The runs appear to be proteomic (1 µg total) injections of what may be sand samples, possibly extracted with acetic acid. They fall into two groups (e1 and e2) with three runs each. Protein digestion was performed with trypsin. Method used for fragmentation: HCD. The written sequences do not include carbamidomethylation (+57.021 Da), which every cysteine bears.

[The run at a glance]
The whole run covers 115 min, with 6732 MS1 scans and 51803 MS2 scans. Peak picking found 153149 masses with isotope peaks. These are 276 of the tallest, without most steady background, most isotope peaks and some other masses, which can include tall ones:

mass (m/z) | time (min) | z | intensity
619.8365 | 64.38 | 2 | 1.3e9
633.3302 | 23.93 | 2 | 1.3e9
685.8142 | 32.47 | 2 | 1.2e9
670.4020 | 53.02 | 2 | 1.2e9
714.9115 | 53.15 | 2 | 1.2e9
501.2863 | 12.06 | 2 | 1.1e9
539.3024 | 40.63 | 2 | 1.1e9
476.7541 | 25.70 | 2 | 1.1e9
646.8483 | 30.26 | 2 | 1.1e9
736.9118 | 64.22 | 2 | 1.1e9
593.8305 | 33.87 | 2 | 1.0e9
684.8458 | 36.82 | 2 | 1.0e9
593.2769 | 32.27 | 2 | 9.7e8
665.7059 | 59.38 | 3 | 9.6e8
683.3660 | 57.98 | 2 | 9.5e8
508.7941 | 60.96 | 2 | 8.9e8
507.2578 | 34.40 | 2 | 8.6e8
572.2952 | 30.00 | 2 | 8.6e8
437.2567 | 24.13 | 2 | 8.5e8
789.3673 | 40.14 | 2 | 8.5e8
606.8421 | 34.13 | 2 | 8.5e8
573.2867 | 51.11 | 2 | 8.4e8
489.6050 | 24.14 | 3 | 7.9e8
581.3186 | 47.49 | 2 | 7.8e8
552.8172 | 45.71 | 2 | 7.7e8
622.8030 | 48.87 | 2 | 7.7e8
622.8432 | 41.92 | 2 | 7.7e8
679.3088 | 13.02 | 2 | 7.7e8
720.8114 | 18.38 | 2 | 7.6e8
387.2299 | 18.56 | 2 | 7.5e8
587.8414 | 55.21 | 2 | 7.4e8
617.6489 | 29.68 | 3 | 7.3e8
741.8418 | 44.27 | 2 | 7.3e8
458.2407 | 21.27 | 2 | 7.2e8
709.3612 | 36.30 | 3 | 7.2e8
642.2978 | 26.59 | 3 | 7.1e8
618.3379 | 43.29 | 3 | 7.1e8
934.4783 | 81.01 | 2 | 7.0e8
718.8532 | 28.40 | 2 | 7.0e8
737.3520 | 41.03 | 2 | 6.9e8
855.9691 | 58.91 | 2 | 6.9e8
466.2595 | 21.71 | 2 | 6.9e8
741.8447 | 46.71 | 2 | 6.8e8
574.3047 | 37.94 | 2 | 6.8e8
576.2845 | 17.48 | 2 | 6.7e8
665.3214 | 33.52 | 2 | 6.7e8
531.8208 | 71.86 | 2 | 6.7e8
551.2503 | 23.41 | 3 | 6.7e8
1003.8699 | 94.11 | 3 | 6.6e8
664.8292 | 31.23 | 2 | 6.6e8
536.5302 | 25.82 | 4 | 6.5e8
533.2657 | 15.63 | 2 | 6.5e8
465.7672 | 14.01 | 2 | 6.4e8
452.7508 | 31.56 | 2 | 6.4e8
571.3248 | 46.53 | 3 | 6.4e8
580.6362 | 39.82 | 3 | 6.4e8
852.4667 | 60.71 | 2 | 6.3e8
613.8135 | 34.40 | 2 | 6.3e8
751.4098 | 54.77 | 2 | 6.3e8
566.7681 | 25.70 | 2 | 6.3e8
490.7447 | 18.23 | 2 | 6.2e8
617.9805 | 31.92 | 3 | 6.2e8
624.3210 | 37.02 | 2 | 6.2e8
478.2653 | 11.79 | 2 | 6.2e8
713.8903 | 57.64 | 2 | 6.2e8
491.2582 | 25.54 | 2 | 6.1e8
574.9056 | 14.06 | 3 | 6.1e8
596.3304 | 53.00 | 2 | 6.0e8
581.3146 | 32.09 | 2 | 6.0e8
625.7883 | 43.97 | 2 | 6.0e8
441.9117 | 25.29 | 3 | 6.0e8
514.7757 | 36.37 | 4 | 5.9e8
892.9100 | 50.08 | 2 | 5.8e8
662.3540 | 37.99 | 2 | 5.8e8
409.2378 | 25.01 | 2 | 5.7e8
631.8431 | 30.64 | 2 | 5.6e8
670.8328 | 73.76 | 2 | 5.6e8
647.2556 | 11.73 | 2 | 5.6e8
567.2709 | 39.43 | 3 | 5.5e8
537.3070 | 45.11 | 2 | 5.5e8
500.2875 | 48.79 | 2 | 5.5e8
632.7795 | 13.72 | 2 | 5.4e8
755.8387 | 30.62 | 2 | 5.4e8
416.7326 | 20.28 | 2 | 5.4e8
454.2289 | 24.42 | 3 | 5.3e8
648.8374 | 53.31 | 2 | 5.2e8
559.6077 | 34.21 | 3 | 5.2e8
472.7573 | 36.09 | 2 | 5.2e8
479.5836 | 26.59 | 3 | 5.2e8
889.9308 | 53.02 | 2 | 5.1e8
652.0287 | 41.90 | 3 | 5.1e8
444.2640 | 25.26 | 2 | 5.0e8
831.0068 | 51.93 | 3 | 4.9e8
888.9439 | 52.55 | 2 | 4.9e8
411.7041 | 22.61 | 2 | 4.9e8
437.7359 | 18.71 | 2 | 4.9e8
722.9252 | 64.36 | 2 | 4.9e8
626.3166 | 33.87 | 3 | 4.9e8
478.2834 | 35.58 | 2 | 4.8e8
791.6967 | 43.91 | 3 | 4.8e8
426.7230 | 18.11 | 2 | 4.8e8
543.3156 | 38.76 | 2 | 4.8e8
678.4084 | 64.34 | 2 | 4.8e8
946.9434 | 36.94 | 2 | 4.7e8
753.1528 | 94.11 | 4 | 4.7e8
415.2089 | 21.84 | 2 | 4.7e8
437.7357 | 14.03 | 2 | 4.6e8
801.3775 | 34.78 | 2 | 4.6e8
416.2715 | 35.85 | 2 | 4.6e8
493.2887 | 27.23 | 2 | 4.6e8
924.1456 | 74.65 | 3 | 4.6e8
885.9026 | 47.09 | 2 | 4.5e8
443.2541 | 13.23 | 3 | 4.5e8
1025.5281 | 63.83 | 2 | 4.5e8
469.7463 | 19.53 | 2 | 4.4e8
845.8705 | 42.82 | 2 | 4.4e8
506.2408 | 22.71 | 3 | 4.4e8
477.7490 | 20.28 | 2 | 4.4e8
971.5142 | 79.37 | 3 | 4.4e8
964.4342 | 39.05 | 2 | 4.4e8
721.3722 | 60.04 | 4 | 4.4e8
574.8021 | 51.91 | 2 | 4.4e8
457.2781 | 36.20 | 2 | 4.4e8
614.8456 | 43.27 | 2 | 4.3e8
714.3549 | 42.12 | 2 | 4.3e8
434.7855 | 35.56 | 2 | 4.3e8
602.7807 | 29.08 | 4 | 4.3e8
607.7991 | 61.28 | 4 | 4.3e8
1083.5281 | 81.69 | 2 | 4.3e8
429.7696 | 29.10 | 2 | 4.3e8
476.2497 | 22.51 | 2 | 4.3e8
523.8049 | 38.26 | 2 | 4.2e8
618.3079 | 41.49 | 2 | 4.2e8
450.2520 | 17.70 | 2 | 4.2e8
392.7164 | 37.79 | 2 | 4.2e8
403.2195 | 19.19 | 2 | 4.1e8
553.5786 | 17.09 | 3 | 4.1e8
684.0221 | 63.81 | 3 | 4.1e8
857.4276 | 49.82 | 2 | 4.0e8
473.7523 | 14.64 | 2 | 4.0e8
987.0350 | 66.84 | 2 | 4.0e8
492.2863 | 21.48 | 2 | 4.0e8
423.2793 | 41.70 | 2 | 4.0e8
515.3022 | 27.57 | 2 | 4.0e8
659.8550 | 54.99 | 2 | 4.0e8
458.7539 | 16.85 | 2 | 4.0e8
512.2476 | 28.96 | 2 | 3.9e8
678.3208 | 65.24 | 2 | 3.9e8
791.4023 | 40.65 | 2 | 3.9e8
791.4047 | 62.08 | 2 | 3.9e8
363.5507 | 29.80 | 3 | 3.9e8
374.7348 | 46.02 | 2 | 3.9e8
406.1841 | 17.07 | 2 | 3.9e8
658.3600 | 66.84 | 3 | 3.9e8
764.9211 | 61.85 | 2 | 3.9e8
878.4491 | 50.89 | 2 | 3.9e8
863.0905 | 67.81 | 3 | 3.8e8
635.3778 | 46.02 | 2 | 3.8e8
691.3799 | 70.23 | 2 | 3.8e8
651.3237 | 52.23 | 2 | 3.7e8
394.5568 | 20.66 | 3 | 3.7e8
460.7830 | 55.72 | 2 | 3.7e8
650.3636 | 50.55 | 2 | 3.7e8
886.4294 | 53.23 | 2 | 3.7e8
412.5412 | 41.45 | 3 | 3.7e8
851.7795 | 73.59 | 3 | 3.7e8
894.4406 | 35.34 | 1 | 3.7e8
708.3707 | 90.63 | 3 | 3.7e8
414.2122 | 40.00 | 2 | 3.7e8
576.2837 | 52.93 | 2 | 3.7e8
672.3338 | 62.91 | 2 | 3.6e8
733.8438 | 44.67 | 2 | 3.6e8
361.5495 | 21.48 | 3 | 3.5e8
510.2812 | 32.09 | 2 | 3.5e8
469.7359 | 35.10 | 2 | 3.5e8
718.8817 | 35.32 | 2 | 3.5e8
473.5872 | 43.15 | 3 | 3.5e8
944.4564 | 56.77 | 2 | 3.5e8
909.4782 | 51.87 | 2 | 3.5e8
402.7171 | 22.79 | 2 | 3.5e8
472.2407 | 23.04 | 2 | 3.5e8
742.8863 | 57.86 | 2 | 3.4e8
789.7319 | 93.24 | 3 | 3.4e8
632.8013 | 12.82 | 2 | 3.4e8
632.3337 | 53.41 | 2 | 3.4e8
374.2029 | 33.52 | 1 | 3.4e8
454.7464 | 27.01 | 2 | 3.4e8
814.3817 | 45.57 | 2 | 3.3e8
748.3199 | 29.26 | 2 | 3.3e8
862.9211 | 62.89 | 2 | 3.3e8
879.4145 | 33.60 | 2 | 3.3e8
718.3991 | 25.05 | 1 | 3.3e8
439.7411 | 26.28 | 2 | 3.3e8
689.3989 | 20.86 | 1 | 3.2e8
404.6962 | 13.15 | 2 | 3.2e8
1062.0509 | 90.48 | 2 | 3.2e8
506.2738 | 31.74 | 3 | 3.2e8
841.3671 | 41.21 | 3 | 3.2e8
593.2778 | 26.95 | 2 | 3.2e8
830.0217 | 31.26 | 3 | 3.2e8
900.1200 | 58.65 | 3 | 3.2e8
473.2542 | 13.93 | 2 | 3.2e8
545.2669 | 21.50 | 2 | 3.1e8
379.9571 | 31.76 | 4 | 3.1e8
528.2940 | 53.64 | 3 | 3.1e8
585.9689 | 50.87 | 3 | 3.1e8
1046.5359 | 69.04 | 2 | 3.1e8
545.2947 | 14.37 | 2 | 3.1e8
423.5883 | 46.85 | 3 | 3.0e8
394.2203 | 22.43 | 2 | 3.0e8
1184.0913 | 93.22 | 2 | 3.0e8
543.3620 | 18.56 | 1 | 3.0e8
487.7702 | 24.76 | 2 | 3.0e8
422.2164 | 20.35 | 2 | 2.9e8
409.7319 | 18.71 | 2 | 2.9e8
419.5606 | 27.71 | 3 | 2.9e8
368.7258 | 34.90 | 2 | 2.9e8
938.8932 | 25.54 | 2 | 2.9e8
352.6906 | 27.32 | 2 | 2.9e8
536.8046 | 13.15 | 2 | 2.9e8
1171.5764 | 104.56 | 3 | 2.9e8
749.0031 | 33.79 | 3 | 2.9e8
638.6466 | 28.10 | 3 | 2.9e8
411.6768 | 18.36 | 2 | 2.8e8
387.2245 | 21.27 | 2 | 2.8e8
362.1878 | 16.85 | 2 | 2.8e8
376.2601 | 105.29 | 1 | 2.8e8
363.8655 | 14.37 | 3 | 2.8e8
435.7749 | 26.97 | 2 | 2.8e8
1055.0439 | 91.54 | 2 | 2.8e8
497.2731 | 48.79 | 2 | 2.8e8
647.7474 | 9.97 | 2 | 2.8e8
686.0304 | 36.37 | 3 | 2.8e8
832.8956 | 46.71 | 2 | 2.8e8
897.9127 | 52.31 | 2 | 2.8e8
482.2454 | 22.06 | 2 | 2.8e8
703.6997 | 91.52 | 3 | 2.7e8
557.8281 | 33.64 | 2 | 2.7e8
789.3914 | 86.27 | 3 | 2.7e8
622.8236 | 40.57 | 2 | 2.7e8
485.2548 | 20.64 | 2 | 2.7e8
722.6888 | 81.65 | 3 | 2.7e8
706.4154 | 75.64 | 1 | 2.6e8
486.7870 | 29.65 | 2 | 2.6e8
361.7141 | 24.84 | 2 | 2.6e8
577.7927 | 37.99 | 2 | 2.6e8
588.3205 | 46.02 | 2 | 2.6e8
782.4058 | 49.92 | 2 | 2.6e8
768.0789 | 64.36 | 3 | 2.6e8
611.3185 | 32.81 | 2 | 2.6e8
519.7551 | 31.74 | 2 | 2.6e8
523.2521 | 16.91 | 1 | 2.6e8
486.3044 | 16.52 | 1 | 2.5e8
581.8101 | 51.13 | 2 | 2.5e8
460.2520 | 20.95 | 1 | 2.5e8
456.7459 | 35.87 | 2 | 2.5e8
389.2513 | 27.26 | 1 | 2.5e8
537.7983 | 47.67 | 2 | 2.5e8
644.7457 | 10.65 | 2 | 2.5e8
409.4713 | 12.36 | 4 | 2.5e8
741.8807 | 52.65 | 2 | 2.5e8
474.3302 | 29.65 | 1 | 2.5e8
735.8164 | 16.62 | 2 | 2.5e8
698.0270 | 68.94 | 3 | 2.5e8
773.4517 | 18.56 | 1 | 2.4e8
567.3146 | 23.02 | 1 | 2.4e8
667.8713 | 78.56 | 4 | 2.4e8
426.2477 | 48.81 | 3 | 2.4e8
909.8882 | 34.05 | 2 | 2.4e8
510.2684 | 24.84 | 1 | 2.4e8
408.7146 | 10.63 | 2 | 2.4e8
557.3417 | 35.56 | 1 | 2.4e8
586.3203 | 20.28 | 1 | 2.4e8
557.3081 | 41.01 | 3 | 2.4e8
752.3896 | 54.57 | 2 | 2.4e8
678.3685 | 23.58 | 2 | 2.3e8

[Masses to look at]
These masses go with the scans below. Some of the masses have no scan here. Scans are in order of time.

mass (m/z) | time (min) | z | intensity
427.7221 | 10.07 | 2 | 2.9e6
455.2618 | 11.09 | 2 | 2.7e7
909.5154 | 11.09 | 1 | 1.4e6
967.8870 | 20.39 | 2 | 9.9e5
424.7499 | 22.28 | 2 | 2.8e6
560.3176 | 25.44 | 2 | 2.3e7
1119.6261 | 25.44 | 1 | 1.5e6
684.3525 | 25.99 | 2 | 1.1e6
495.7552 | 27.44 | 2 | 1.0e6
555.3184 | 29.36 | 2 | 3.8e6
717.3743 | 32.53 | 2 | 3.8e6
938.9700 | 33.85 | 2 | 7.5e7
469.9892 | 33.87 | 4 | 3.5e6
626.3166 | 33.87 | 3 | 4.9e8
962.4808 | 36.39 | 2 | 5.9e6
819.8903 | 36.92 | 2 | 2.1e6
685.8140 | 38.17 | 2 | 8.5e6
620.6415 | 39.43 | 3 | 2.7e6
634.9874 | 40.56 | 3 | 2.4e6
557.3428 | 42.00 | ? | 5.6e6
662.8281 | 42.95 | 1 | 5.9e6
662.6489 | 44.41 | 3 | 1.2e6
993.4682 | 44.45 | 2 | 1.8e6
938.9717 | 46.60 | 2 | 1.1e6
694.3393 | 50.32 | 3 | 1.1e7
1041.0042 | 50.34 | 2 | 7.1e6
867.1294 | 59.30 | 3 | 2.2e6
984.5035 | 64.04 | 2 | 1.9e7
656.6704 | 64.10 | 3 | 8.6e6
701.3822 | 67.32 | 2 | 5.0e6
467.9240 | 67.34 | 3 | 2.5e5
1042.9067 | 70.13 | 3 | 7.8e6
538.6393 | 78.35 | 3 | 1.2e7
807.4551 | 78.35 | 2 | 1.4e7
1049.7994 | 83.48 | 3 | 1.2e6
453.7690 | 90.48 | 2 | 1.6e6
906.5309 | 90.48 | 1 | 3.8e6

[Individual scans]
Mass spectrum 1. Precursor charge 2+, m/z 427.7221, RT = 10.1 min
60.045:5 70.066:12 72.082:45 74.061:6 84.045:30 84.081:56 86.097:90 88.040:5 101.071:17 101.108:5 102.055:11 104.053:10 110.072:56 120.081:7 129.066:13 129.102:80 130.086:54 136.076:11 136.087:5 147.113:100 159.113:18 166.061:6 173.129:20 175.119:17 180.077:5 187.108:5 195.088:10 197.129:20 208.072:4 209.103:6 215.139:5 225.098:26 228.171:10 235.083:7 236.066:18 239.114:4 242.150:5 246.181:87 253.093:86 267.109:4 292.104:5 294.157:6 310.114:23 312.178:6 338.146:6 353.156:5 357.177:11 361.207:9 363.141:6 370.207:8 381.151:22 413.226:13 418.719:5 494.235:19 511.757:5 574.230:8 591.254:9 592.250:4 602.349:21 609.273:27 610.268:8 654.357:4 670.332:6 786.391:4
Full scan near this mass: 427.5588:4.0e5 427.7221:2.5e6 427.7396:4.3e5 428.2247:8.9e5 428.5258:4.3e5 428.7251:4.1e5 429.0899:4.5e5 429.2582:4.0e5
Peptide call: DHGAIDVK
Conf.: 99%
Other possibilities: -
Assigned peaks: y1 at 147.113 | y2 at 246.181 | y3 at 361.207 | y6 at 602.349 | y7(2+) at 370.207 | b2 at 253.093 | b3 at 310.114 | b4 at 381.151 | b5 at 494.235 | y1-18 at 129.102 | y1-17 at 130.086 | y2-18 at 228.171 | b2-18 at 235.083 | b3-18 at 292.104 | b4-18 at 363.141 | b6-18 at 591.254 | a1 at 88.040 | a2 at 225.098 | a4 at 353.156 | precursor-18(2+) at 418.719 | GA-28 internal at 101.071 | GA internal at 129.066 | HG internal at 195.088 | GAI internal at 242.150 | GAID internal at 357.177 | immonium V at 72.082 | immonium K-17 at 84.081 | immonium L/I at 86.097 | immonium K at 101.108 | immonium H at 110.072

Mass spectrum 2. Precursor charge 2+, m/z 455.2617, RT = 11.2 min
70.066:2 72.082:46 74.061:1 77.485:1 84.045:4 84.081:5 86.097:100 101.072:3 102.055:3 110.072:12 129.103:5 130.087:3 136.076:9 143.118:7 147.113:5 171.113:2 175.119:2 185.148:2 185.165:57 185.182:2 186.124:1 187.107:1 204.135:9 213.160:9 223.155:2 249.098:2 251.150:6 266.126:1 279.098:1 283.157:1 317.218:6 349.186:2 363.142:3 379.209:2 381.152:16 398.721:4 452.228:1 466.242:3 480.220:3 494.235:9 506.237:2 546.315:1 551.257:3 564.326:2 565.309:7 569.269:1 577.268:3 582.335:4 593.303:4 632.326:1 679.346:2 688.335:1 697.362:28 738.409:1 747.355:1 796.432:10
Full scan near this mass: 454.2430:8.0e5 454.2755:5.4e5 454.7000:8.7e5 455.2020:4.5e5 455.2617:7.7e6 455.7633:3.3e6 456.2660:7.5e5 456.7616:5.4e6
Peptide call: LVDQHLGK
Conf.: 99%
Other possibilities: -
Assigned peaks: y1 at 147.113 | y2 at 204.135 | y3 at 317.218 | y5 at 582.335 | y6 at 697.362 | y6(2+) at 349.186 | y7 at 796.432 | y7(2+) at 398.721 | b2 at 213.160 | b5 at 593.303 | y1-18 at 129.103 | y1-17 at 130.087 | y2-18 at 186.124 | y2-17 at 187.107 | y5-17 at 565.309 | y5-17(2+) at 283.157 | y6-18 at 679.346 | a2 at 185.165 | LG-28 internal at 143.118 | LG internal at 171.113 | HL-28 internal at 223.155 | HL internal at 251.150 | QH internal at 266.126 | QHL internal at 379.209 | DQH internal at 381.152 | VDQH internal at 480.220 | DQHL internal at 494.235 | immonium V at 72.082 | immonium Q-17 at 84.045 | immonium K-17 at 84.081 | immonium L/I at 86.097 | immonium Q at 101.072 | immonium H at 110.072

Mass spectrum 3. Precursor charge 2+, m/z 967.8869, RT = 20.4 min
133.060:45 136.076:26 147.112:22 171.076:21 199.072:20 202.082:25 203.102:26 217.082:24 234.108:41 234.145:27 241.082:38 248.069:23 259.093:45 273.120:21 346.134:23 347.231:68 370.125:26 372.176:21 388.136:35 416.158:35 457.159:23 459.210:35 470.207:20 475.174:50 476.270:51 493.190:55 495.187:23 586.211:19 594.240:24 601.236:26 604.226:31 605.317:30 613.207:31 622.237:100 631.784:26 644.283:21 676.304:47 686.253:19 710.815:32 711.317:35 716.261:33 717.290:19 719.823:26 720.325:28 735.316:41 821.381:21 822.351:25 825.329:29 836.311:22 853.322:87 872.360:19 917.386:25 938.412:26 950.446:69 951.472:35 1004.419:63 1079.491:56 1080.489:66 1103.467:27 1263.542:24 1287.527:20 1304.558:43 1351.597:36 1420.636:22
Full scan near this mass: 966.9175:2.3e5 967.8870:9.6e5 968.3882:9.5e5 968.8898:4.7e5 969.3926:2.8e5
Peptide call: EEENESNVSGSEHGMSVN
Conf.: 99%
Other possibilities: -
Assigned peaks: y1 at 133.060 | y6 at 644.283 | y9 at 917.386 | y10 at 1004.419 | y11 at 1103.467 | y13 at 1304.558 | y14(2+) at 717.290 | b2 at 259.093 | b3 at 388.136 | y13-17 at 1287.527 | b2-18 at 241.082 | b3-18 at 370.125 | b5-18 at 613.207

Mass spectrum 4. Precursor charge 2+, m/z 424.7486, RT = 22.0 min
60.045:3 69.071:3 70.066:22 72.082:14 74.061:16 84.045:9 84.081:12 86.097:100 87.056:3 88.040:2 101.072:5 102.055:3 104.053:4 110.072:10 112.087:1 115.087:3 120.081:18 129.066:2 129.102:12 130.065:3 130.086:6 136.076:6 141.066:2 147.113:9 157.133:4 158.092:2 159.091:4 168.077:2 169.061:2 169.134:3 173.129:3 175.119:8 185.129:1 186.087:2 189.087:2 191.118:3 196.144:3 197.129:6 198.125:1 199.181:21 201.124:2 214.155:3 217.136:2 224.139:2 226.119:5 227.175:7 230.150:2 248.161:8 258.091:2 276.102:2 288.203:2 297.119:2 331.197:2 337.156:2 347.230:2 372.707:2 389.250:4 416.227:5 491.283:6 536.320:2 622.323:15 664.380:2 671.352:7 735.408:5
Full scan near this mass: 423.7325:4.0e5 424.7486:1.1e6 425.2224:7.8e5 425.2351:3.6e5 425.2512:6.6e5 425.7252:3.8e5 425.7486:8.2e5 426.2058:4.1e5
Peptide call: ILMGSVTK
Conf.: 99%
Other possibilities: -
Assigned peaks: y1 at 147.113 | y2 at 248.161 | y3 at 347.230 | y5 at 491.283 | y6 at 622.323 | y7 at 735.408 | b2 at 227.175 | y1-18 at 129.102 | y1-17 at 130.086 | y2-18 at 230.150 | a2 at 199.181 | VT-28 internal at 173.129 | VT internal at 201.124 | MGS-18 internal at 258.091 | MGS internal at 276.102 | immonium S at 60.045 | immonium V at 72.082 | immonium T at 74.061 | immonium K-17 at 84.081 | immonium L/I at 86.097 | immonium M at 104.053

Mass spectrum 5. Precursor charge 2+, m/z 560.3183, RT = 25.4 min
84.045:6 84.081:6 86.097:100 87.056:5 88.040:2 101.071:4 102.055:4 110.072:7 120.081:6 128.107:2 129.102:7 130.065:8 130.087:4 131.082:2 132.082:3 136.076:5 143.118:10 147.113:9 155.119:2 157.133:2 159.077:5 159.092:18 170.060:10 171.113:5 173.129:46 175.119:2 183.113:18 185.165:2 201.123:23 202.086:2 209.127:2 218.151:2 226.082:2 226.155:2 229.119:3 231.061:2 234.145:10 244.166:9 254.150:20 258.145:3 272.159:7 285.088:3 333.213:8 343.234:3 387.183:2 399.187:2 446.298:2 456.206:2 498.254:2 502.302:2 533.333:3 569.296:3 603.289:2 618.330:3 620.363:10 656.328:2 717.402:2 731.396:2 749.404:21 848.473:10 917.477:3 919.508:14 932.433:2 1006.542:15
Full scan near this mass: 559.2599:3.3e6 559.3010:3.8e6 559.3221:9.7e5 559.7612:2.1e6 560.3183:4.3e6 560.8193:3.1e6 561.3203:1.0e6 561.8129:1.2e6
Peptide call: ISAVESSIVSK
Conf.: 99%
Other possibilities: -
Assigned peaks: y1 at 147.113 | y2 at 234.145 | y3 at 333.213 | y4 at 446.298 | y5 at 533.333 | y6 at 620.363 | y7 at 749.404 | y8 at 848.473 | y9 at 919.508 | y10 at 1006.542 | b2 at 201.123 | b3 at 272.159 | y1-18 at 129.102 | y1-17 at 130.087 | y7-18 at 731.396 | b2-18 at 183.113 | b3-18 at 254.150 | b6-18 at 569.296 | b7-18 at 656.328 | a2 at 173.129 | a3 at 244.166 | SA-28 internal at 131.082 | AV-28 internal at 143.118 | SA internal at 159.077 | AV internal at 171.113 | VE internal at 229.119 | SAV internal at 258.145 | immonium E-18 at 84.045 | immonium K-17 at 84.081 | immonium L/I at 86.097 | immonium E at 102.055

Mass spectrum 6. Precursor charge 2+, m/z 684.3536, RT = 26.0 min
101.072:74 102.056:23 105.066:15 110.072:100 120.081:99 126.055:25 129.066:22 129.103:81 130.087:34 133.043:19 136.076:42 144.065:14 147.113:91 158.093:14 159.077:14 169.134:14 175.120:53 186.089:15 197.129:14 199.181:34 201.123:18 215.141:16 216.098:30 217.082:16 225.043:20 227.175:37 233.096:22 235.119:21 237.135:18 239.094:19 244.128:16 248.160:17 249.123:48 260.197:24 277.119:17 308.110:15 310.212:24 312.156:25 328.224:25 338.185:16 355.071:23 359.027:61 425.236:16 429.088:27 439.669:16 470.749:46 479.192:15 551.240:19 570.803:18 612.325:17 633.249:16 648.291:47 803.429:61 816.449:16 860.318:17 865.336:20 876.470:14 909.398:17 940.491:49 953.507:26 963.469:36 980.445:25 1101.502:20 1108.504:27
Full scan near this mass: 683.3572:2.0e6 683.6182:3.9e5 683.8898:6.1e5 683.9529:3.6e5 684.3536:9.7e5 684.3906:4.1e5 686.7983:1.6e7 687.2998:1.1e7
Peptide call: SGGGGVHDELAQLK
Conf.: 99%
Other possibilities: -
Assigned peaks: y1 at 147.113 | y2 at 260.197 | y7 at 816.449 | y8 at 953.507 | y12(2+) at 612.325 | b11 at 980.445 | b12 at 1108.504 | y1-18 at 129.103 | y1-17 at 130.087 | immonium Q at 101.072 | immonium E at 102.056 | immonium H at 110.072

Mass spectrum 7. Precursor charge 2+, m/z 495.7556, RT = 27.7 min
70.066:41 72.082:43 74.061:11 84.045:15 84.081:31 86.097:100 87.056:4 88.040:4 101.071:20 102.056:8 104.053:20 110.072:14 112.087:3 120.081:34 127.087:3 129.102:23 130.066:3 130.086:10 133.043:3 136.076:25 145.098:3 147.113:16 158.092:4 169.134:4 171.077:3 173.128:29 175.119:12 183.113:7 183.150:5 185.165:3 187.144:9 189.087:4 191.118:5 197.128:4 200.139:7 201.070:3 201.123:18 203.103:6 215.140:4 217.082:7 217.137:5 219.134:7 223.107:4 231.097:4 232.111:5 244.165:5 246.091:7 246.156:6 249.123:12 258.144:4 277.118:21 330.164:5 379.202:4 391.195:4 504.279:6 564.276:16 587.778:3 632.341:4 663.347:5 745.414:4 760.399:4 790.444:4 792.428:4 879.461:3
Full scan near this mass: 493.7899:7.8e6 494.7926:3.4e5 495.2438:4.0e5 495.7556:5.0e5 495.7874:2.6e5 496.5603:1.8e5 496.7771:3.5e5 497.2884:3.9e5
Peptide call: MNLQISER
Conf.: 98%
Other possibilities: -
Assigned peaks: y1 at 175.119 | y3 at 391.195 | y4 at 504.279 | y5 at 632.341 | y6 at 745.414 | b2 at 246.091 | y1-17 at 158.092 | ISE internal at 330.164 | immonium E-18 at 84.045 | immonium L/I at 86.097 | immonium N at 87.056 | immonium Q at 101.071 | immonium E at 102.056 | immonium M at 104.053 | immonium R-17 at 112.087

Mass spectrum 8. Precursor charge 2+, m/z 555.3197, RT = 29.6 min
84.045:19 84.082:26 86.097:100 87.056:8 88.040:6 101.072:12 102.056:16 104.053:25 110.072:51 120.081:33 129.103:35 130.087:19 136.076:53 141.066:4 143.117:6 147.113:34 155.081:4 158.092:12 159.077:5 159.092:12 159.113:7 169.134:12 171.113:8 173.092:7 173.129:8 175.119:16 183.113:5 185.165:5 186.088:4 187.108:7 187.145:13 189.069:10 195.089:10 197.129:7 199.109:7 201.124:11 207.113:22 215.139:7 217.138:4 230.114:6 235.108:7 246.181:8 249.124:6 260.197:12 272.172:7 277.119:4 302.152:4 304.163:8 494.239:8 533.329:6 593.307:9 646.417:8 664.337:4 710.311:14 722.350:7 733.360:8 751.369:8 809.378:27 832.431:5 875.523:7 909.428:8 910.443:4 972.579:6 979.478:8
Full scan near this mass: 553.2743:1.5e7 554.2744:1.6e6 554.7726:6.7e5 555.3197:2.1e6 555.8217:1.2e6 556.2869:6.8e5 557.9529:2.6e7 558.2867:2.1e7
Peptide call: HGGELVASVLK
Conf.: 99%
Other possibilities: -
Assigned peaks: y1 at 147.113 | y2 at 260.197 | y10 at 972.579 | b2 at 195.089 | b5 at 494.239 | b6 at 593.307 | b7 at 664.337 | b8 at 751.369 | y1-18 at 129.103 | y1-17 at 130.087 | b8-18 at 733.360 | b9-18 at 832.431 | immonium E-18 at 84.045 | immonium K-17 at 84.082 | immonium L/I at 86.097 | immonium E at 102.056 | immonium H at 110.072

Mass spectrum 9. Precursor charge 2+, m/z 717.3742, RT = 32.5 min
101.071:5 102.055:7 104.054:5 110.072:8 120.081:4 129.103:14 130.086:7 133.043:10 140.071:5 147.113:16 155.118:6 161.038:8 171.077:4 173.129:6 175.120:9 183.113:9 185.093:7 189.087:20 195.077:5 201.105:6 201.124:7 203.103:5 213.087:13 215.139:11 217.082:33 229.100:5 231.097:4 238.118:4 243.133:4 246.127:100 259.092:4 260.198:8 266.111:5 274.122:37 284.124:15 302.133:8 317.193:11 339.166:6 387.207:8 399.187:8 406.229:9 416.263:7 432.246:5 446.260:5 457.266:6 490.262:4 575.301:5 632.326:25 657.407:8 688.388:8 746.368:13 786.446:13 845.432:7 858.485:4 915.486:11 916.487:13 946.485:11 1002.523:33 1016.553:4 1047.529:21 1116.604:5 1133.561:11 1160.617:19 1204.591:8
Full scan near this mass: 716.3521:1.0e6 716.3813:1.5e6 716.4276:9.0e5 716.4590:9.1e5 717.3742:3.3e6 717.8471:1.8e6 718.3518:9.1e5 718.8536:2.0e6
Peptide call: CILTTVNPETGTK
Conf.: 99%
Other possibilities: -
Assigned peaks: y1 at 147.113 | y4 at 406.229 | y6 at 632.326 | y7 at 746.368 | y8 at 845.432 | y9 at 946.485 | y10 at 1047.529 | y11 at 1160.617 | b2 at 274.122 | b3 at 387.207 | y1-18 at 129.103 | y1-17 at 130.086 | a1 at 133.043 | a2 at 246.127 | immonium E at 102.055
Probably mixed in: ETAMSEEQLVAAR (2+, m/z 717.85): y1 at 175.120 | b2 at 231.097 | b3 at 302.133 | y3 at 317.193 | y4 at 416.263 | y6 at 657.407 | y7 at 786.446 | y8 at 915.486 | y9 at 1002.523 | y10 at 1133.561

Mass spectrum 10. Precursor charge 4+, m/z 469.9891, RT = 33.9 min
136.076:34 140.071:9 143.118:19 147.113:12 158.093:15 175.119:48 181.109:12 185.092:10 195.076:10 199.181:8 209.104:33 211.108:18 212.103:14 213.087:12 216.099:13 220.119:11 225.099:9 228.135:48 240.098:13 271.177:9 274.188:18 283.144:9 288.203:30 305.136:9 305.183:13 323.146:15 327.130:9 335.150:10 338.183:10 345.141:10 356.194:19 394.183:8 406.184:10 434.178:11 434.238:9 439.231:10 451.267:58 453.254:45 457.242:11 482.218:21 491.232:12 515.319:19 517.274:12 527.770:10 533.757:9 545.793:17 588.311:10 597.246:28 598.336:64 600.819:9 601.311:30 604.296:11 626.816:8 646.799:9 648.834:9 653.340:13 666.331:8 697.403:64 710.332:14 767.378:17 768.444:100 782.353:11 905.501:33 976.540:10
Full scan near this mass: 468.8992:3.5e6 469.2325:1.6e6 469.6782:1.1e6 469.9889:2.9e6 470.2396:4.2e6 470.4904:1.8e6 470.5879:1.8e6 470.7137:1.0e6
Peptide call: VQQTDSQNAHAVFYLR
Conf.: 99%
Other possibilities: -
Assigned peaks: y1 at 175.119 | y2 at 288.203 | y3 at 451.267 | y4 at 598.336 | y5 at 697.403 | y6 at 768.444 | y7 at 905.501 | y7(2+) at 453.254 | y8 at 976.540 | y9(2+) at 545.793 | y11(2+) at 653.340 | b2 at 228.135 | b3 at 356.194 | b4 at 457.242 | y1-17 at 158.093 | y2-17 at 271.177 | y3-17 at 434.238 | y10-17(2+) at 601.311 | b2-17 at 211.108 | b3-18 at 338.183 | b4-18 at 439.231 | AH-28 internal at 181.109 | AH internal at 209.104 | SQ internal at 216.099 | NAH internal at 323.146 | QTD-18 internal at 327.130 | QTD internal at 345.141 | NAHA internal at 394.183 | immonium Y at 136.076

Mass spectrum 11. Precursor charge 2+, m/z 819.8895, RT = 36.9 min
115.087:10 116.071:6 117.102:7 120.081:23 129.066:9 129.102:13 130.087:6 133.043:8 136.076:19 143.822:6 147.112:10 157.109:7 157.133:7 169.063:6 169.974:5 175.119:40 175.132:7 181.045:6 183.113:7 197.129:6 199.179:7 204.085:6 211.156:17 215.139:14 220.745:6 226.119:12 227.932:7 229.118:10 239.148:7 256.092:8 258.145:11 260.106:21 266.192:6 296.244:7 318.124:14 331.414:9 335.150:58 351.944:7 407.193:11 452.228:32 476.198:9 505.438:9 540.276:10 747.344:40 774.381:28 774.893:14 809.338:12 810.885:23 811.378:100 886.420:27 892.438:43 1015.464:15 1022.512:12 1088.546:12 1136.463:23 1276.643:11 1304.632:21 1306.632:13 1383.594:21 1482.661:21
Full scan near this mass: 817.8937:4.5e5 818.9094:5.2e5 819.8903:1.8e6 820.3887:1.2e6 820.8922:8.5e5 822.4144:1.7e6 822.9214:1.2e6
Peptide call: RVCFSIEPVSECR
Conf.: 99%
Other possibilities: -
Assigned peaks: y1 at 175.119 | y2 at 335.150 | y6 at 747.344 | y11 at 1383.594 | y12 at 1482.661 | b7 at 892.438 | b9 at 1088.546 | b11 at 1304.632 | y1-18 at 157.109 | y2-17 at 318.124 | b2-17 at 239.148 | a11 at 1276.643 | precursor-18(2+) at 810.885 | precursor-17(2+) at 811.378 | PV internal at 197.129 | VC internal at 260.106 | immonium F at 120.081 | immonium C(cam) at 133.043

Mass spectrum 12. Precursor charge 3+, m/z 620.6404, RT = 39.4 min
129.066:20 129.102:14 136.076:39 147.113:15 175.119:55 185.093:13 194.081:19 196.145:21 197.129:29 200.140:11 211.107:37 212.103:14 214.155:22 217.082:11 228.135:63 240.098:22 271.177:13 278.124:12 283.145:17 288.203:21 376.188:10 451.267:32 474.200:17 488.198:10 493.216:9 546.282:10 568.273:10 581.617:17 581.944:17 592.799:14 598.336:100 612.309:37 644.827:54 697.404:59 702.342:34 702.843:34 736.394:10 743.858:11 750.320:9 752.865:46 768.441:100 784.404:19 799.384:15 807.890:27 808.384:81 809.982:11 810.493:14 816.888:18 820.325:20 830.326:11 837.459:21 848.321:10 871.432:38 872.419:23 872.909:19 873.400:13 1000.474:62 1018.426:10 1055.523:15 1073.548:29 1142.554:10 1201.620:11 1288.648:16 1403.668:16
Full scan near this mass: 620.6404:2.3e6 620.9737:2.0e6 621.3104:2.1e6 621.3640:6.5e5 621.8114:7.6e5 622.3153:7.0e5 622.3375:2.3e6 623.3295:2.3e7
Against scan 10, this peptide measures about 17.03 Da lighter. Shared peaks include that scan's b2, y1, y2, y3, y4, y5 and y6. Shifted by that mass, divided by the ion's charge: that scan's y11(2+) to 644.827.
Peptide call: VQQTDSQN(-17.03)AHAVFYLR
Conf.: 65%
Other possibilities: VQQTDSQ(-17.03)NAHAVFYLR, probability 5%; another sequence or form, probability 30%
Assigned peaks (first sequence): y1 at 175.119 | y2 at 288.203 | y3 at 451.267 | y4 at 598.336 | y5 at 697.404 | y6 at 768.441 | y9 at 1073.548 | y10 at 1201.620 | y11 at 1288.648 | y11(2+) at 644.827 | y12 at 1403.668 | y12(2+) at 702.342 | y13(2+) at 752.865 | y14(2+) at 816.888 | b2 at 228.135 | y2-17 at 271.177 | y10-17(2+) at 592.799 | y13-18(2+) at 743.858 | y14-18(2+) at 807.890 | y14-17(2+) at 808.384 | b2-17 at 211.107 | a2 at 200.140 | TD internal at 217.082 | immonium Y at 136.076 | y12(2+) iso1 at 702.843

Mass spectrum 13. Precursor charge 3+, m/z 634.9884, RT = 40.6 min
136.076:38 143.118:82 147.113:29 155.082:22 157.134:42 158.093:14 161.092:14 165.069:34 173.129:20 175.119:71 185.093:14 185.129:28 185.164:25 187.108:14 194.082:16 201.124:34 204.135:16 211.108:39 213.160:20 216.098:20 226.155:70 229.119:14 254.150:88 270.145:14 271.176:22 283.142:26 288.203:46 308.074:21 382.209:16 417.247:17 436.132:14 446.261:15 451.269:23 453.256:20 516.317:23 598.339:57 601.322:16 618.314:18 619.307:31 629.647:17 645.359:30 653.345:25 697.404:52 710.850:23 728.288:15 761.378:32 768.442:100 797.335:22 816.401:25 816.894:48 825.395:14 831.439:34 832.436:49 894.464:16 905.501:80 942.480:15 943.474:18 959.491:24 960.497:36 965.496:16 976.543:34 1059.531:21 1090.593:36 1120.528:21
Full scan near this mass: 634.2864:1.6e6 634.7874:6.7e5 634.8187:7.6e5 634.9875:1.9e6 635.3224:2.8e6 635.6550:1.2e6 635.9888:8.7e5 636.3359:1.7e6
Compared with scan 10, this peptide measures about 26.02 Da heavier. The peaks in common include that scan's y3, y4, y5, y6, y7, y7(2+), y8 and y11(2+). Shifted by that mass: that scan's b2 to 254.150, b3 to 382.209.
Peptide call: (+26.02)-VQQTDSQNAHAVFYLR
Conf.: 90%
Other possibilities: -
Assigned peaks: y1 at 175.119 | y2 at 288.203 | y3 at 451.269 | y4 at 598.339 | y5 at 697.404 | y6 at 768.442 | y7 at 905.501 | y7(2+) at 453.256 | y8 at 976.543 | y9 at 1090.593 | y11(2+) at 653.345 | y12(2+) at 710.850 | y13(2+) at 761.378 | y14(2+) at 825.395 | b2 at 254.150 | b3 at 382.209 | y1-17 at 158.093 | y2-17 at 271.176 | y14-18(2+) at 816.401 | y14-17(2+) at 816.894 | a2 at 226.155 | SQ internal at 216.098 | immonium Y at 136.076

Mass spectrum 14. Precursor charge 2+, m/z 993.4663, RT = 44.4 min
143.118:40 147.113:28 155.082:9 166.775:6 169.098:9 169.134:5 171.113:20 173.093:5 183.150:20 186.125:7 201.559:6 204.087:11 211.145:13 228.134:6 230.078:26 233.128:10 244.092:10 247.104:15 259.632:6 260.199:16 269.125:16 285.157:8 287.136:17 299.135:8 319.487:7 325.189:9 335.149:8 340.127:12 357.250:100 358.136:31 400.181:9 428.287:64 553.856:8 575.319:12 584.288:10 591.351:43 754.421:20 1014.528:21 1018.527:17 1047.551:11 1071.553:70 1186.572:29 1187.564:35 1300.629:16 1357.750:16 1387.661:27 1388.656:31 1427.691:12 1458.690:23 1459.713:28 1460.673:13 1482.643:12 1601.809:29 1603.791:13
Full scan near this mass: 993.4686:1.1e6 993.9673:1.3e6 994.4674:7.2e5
Peptide call: GINDQASNN(+0.98)GPYYYAPIK
Conf.: 99%
Other possibilities: -
Assigned peaks: y1 at 147.113 | y2 at 260.199 | y3 at 357.250 | y4 at 428.287 | y5 at 591.351 | y6 at 754.421 | y8 at 1014.528 | y9 at 1071.553 | y10 at 1186.572 | y11 at 1300.629 | y12 at 1387.661 | y13 at 1458.690 | b2 at 171.113 | b3 at 285.157 | b4 at 400.181 | a2 at 143.118 | GP internal at 155.082 | AP internal at 169.098 | PI-28 internal at 183.150 | PI internal at 211.145 | IN internal at 228.134 | ND internal at 230.078 | DQ internal at 244.092 | QAS-18 internal at 269.125 | QAS internal at 287.136 | NDQ internal at 358.136 | y12 iso1 at 1388.656

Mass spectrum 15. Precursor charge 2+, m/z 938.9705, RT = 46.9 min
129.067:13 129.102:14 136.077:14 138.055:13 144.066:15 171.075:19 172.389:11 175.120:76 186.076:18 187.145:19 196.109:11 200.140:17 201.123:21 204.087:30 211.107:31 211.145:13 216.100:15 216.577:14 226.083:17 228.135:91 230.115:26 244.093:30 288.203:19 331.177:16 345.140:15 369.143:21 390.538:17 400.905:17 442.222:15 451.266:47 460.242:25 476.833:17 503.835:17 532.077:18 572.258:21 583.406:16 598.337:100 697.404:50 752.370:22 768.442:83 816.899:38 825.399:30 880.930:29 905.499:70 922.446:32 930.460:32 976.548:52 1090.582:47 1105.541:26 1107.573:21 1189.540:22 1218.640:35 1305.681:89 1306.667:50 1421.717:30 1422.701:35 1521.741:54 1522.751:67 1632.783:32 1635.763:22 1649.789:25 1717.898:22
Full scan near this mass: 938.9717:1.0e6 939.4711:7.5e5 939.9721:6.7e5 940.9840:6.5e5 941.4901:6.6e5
Same neutral mass as scan 10, in a different charge state, but 13 min later. Shared peaks include that scan's y1, y2, y3, y4, y5, y6, y7 and y8.
Peptide call: VQQTDSQNAHAVFYLR
Conf.: 99%
Other possibilities: -
Assigned peaks: y1 at 175.120 | y2 at 288.203 | y3 at 451.266 | y4 at 598.337 | y5 at 697.404 | y6 at 768.442 | y7 at 905.499 | y8 at 976.548 | y9 at 1090.582 | y10 at 1218.640 | y11 at 1305.681 | y13 at 1521.741 | y14 at 1649.789 | y14(2+) at 825.399 | b2 at 228.135 | y13-18(2+) at 752.370 | y14-17 at 1632.783 | y14-17(2+) at 816.899 | y15-17(2+) at 880.930 | b2-17 at 211.107 | a2 at 200.140 | precursor-17(2+) at 930.460 | SQ internal at 216.100 | QT internal at 230.115 | QTD internal at 345.140 | immonium Y at 136.077 | y13 iso1 at 1522.751

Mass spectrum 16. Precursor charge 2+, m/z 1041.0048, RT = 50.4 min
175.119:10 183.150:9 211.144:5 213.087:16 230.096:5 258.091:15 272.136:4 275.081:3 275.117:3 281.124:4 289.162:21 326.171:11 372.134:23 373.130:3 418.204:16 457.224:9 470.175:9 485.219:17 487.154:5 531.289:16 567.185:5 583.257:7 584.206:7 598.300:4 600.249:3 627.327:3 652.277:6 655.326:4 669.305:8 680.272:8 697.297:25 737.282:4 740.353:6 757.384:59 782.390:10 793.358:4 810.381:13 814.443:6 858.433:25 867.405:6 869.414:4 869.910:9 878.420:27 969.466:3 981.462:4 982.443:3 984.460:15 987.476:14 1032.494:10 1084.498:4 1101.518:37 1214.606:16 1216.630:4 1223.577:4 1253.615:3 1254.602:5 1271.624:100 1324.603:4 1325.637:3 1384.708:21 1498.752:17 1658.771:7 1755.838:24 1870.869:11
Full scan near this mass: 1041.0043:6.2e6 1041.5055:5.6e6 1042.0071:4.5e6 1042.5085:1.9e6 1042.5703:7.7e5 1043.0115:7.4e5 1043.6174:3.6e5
Peptide call: IPDPCNIGLNETPEIENR
Conf.: 99%
Other possibilities: -
Assigned peaks: y1 at 175.119 | y2 at 289.162 | y3 at 418.204 | y4 at 531.289 | y6 at 757.384 | y7 at 858.433 | y8 at 987.476 | y9 at 1101.518 | y10 at 1214.606 | y11 at 1271.624 | y12 at 1384.708 | y13 at 1498.752 | y14 at 1658.771 | y15 at 1755.838 | y15(2+) at 878.420 | y16 at 1870.869 | y17(2+) at 984.460 | b2 at 211.144 | b3 at 326.171 | b5 at 583.257 | b6 at 697.297 | b7 at 810.381 | b8 at 867.405 | b11 at 1223.577 | y2-17 at 272.136 | y6-17 at 740.353 | y8-18 at 969.466 | y9-17 at 1084.498 | y11-18 at 1253.615 | y11-17 at 1254.602 | y15-18(2+) at 869.414 | y15-17(2+) at 869.910 | b6-17 at 680.272 | b7-17 at 793.358 | a2 at 183.150 | a6 at 669.305 | a7 at 782.390 | precursor-17(2+) at 1032.494 | PD internal at 213.087 | PC-28 internal at 230.096 | PC internal at 258.091 | CN internal at 275.081 | PCN internal at 372.134 | PCNI internal at 485.219 | PCNIGL internal at 655.326

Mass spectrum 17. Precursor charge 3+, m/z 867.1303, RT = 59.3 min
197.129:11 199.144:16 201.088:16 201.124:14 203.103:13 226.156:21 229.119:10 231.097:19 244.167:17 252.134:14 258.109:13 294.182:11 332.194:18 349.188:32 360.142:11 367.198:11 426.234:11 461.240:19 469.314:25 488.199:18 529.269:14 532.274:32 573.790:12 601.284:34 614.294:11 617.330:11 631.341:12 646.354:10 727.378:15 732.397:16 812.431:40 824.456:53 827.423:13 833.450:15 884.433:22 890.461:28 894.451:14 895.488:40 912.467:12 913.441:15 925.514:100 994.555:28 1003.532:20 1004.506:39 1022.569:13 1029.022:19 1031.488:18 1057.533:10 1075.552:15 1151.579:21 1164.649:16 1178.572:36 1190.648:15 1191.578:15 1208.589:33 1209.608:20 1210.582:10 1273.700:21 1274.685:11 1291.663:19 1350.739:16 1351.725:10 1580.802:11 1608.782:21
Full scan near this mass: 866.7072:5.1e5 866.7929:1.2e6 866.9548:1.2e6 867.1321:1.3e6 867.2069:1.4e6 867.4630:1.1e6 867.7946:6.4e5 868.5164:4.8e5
Peptide call: VVITFHDLPPATVGFNGTTVAEANK selected as M+1
Conf.: 99%
Other possibilities: -
Assigned peaks: y3 at 332.194 | y4 at 461.240 | y5 at 532.274 | y6 at 631.341 | y7 at 732.397 | y8 at 833.450 | y9 at 890.461 | y10 at 1004.506 | y11 at 1151.579 | y12 at 1208.589 | b2 at 199.144 | b7 at 812.431 | b8 at 925.514 | b9 at 1022.569 | b11 at 1190.648 | b12(2+) at 646.354 | y12-17 at 1191.578 | b12-18 at 1273.700 | PPAT internal at 367.198 | PATVG internal at 426.234

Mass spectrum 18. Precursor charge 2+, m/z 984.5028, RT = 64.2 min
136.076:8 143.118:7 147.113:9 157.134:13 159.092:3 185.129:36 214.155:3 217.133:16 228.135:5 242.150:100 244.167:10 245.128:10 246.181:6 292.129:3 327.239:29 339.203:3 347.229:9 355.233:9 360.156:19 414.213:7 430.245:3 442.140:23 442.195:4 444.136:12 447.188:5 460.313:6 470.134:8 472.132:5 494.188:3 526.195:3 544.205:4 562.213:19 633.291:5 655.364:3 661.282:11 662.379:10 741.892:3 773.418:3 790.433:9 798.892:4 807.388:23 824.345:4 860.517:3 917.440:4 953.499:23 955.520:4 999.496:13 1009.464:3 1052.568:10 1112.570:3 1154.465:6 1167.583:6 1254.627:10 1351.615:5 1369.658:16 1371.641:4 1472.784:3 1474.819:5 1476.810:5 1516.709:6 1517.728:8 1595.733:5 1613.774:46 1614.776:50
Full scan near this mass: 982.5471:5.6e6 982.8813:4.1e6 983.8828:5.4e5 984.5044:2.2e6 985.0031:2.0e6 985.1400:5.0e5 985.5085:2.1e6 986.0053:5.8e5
Peptide call: IAGLPFDSDVYQSDLTVK
Conf.: 99%
Other possibilities: -
Assigned peaks: y1 at 147.113 | y2 at 246.181 | y3 at 347.229 | y4 at 460.313 | y6 at 662.379 | y7 at 790.433 | y8 at 953.499 | y9 at 1052.568 | y10 at 1167.583 | y11 at 1254.627 | y12 at 1369.658 | y13 at 1516.709 | y14 at 1613.774 | y14(2+) at 807.388 | b2 at 185.129 | b3 at 242.150 | b4 at 355.233 | y7-17 at 773.418 | a2 at 157.134 | a3 at 214.155 | a4 at 327.239 | PF-28 internal at 217.133 | PF internal at 245.128 | YQ internal at 292.129 | AGLP internal at 339.203 | PFD internal at 360.156 | PFDS internal at 447.188 | YQSD internal at 494.188 | PFDSD internal at 562.213 | PFDSDV internal at 661.282 | immonium Y at 136.076 | y14 iso1 at 1614.776

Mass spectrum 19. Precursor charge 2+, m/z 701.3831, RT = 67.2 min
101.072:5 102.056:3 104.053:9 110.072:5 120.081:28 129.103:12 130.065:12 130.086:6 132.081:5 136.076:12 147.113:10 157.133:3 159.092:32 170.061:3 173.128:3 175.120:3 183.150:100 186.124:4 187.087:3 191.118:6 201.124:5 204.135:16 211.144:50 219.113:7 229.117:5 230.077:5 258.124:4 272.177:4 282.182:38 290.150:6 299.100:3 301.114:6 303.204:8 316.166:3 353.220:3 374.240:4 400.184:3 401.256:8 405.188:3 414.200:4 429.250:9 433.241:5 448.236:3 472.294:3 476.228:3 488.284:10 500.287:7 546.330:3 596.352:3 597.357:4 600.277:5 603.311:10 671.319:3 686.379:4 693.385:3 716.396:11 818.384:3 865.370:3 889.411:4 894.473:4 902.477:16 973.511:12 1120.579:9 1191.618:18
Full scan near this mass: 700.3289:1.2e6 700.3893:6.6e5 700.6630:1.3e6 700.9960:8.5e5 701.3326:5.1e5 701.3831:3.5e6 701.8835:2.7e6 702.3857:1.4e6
Peptide call: PIAFAWIDNAVGK
Conf.: 99%
Other possibilities: -
Assigned peaks: y1 at 147.113 | y2 at 204.135 | y3 at 303.204 | y4 at 374.240 | y5 at 488.284 | y6 at 603.311 | y7 at 716.396 | y8 at 902.477 | y9 at 973.511 | y10 at 1120.579 | y11 at 1191.618 | b2 at 211.144 | b3 at 282.182 | b4 at 429.250 | b5 at 500.287 | y1-18 at 129.103 | y1-17 at 130.086 | y2-18 at 186.124 | a2 at 183.150 | a4 at 401.256 | a5 at 472.294 | AF-28 internal at 191.118 | ID-28 internal at 201.124 | AF internal at 219.113 | ID internal at 229.117 | DN internal at 230.077 | AW internal at 258.124 | AFA internal at 290.150 | DNA internal at 301.114 | DNAV internal at 400.184 | IDNA internal at 414.200 | AFAW internal at 476.228 | immonium F at 120.081 | immonium W at 159.092

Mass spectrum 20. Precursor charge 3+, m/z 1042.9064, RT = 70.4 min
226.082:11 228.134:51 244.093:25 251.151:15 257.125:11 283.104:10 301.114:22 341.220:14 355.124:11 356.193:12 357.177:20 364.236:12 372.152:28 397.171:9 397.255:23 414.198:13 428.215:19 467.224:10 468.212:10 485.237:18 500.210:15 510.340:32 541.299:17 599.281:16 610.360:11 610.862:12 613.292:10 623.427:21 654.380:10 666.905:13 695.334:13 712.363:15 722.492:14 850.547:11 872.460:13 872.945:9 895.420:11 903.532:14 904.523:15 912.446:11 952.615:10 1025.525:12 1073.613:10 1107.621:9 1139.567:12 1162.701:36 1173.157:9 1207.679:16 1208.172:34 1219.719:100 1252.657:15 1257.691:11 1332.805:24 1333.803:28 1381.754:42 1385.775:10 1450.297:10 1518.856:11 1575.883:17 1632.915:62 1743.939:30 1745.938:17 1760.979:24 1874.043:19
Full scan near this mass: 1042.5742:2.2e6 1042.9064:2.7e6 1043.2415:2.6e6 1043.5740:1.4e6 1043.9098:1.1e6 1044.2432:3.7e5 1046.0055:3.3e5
Peptide call: unassigned

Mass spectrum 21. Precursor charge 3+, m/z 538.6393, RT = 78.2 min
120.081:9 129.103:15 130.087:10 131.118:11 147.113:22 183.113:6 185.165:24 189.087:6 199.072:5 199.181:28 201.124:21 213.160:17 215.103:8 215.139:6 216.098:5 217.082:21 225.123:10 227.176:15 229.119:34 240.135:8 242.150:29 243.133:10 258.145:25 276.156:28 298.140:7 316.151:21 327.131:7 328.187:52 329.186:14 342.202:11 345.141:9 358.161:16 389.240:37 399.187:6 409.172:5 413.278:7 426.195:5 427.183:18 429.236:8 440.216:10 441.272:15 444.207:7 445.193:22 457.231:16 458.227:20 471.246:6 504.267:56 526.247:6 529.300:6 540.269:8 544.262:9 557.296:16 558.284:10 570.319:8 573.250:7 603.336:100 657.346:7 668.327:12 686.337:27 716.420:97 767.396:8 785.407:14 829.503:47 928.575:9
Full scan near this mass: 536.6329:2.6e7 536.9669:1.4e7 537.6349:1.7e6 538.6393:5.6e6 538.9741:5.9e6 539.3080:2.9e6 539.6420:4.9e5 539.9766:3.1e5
Peptide call: LQSEVEVLIVDLEK
Conf.: 99%
Other possibilities: -
Assigned peaks: y1 at 147.113 | y2 at 276.156 | y3 at 389.240 | y4 at 504.267 | y5 at 603.336 | y6 at 716.420 | y7 at 829.503 | y8 at 928.575 | b2 at 242.150 | b3 at 329.186 | b4 at 458.227 | b5 at 557.296 | b6 at 686.337 | b7 at 785.407 | y1-18 at 129.103 | y1-17 at 130.087 | y2-18 at 258.145 | b2-17 at 225.123 | b4-18 at 440.216 | b5-17 at 540.269 | b6-18 at 668.327 | b7-18 at 767.396 | a5 at 529.300 | VL-28 internal at 185.165 | SE-28 internal at 189.087 | SE-18 internal at 199.072 | LI-28 internal at 199.181 | EV-28 internal at 201.124 | VL internal at 213.160 | VD internal at 215.103 | LE-28 internal at 215.139 | QS internal at 216.098 | SE internal at 217.082 | LI internal at 227.176 | EV internal at 229.119 | LE internal at 243.133 | SEV-18 internal at 298.140 | SEV internal at 316.151 | QSE-18 internal at 327.131 | VEV internal at 328.187 | EVL internal at 342.202 | QSE internal at 345.141 | EVE internal at 358.161 | VEVL internal at 441.272 | QSEV internal at 444.207 | SEVE internal at 445.193 | EVEV internal at 457.231

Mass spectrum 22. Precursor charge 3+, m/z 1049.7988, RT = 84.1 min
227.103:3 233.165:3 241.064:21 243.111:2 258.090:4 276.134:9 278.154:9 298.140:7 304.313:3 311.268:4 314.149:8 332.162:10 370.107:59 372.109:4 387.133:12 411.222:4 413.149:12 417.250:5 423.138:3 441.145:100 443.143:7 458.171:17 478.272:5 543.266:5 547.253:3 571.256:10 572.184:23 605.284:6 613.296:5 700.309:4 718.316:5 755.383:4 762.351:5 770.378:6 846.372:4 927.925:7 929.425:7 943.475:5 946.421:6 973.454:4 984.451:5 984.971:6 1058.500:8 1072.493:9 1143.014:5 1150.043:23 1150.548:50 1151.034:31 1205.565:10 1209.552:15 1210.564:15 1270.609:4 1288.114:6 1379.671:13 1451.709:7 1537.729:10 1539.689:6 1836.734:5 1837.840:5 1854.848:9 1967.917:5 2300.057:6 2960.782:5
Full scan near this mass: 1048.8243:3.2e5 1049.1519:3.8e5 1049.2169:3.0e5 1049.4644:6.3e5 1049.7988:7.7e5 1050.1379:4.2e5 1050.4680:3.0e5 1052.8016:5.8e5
Peptide call: no peptide assigned

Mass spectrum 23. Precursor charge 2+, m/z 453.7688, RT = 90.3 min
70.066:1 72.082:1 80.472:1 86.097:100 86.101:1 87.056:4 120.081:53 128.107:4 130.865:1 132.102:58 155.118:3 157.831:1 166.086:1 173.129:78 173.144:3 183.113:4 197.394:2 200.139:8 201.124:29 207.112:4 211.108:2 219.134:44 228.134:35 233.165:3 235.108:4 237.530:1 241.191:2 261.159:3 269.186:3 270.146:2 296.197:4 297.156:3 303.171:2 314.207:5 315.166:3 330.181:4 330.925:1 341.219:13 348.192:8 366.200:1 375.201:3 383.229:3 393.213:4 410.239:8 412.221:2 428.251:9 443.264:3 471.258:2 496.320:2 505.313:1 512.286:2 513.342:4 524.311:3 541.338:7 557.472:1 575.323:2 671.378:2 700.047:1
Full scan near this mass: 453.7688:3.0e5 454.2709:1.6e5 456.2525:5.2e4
Peptide call: SILNLFSL
Conf.: 99%
Other possibilities: -
Assigned peaks: y1 at 132.102 | y2 at 219.134 | y3 at 366.200 | b2 at 201.124 | b3 at 314.207 | b4 at 428.251 | b5 at 541.338 | y3-18 at 348.192 | y5-18 at 575.323 | b2-18 at 183.113 | b3-18 at 296.197 | b4-18 at 410.239 | b5-17 at 524.311 | b6-17 at 671.378 | a2 at 173.129 | a5 at 513.342 | LN-28 internal at 200.139 | FS-28 internal at 207.112 | LN internal at 228.134 | LF-28 internal at 233.165 | FS internal at 235.108 | LF internal at 261.159 | ILN internal at 341.219 | NLF internal at 375.201 | immonium L/I at 86.097 | immonium N at 87.056 | immonium F at 120.081

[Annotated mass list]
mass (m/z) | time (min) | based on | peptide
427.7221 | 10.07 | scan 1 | DHGAIDVK
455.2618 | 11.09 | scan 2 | LVDQHLGK
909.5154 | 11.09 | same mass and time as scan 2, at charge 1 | LVDQHLGK
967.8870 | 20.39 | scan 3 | EEENESNVSGSEHGMSVN
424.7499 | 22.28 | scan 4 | ILMGSVTK
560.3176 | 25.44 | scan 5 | ISAVESSIVSK
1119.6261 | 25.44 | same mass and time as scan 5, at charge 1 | ISAVESSIVSK
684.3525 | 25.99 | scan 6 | SGGGGVHDELAQLK
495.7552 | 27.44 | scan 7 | MNLQISER
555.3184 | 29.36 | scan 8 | HGGELVASVLK
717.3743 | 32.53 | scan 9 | CILTTVNPETGTK
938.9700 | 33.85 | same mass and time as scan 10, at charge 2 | VQQTDSQNAHAVFYLR
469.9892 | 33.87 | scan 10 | VQQTDSQNAHAVFYLR
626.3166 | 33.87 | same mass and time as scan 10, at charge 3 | VQQTDSQNAHAVFYLR
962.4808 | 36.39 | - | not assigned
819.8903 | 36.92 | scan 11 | RVCFSIEPVSECR
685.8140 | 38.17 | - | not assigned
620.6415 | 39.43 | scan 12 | VQQTDSQN(-17.03)AHAVFYLR (uncertain)
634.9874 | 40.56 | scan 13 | (+26.02)-VQQTDSQNAHAVFYLR
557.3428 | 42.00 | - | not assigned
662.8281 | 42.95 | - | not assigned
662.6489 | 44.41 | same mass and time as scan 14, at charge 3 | GINDQASNN(+0.98)GPYYYAPIK
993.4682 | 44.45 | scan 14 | GINDQASNN(+0.98)GPYYYAPIK
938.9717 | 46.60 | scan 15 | VQQTDSQNAHAVFYLR
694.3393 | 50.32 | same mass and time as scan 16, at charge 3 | IPDPCNIGLNETPEIENR
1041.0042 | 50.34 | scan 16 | IPDPCNIGLNETPEIENR
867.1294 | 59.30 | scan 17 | VVITFHDLPPATVGFNGTTVAEANK selected as M+1
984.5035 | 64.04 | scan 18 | IAGLPFDSDVYQSDLTVK
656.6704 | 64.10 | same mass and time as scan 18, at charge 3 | IAGLPFDSDVYQSDLTVK
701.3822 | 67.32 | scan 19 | PIAFAWIDNAVGK
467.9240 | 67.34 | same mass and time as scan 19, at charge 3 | PIAFAWIDNAVGK
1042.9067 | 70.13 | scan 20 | not assigned
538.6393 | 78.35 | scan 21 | LQSEVEVLIVDLEK
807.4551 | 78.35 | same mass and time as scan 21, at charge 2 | LQSEVEVLIVDLEK
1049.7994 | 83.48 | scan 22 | not assigned
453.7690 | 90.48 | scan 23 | SILNLFSL
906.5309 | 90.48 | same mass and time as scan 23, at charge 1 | SILNLFSL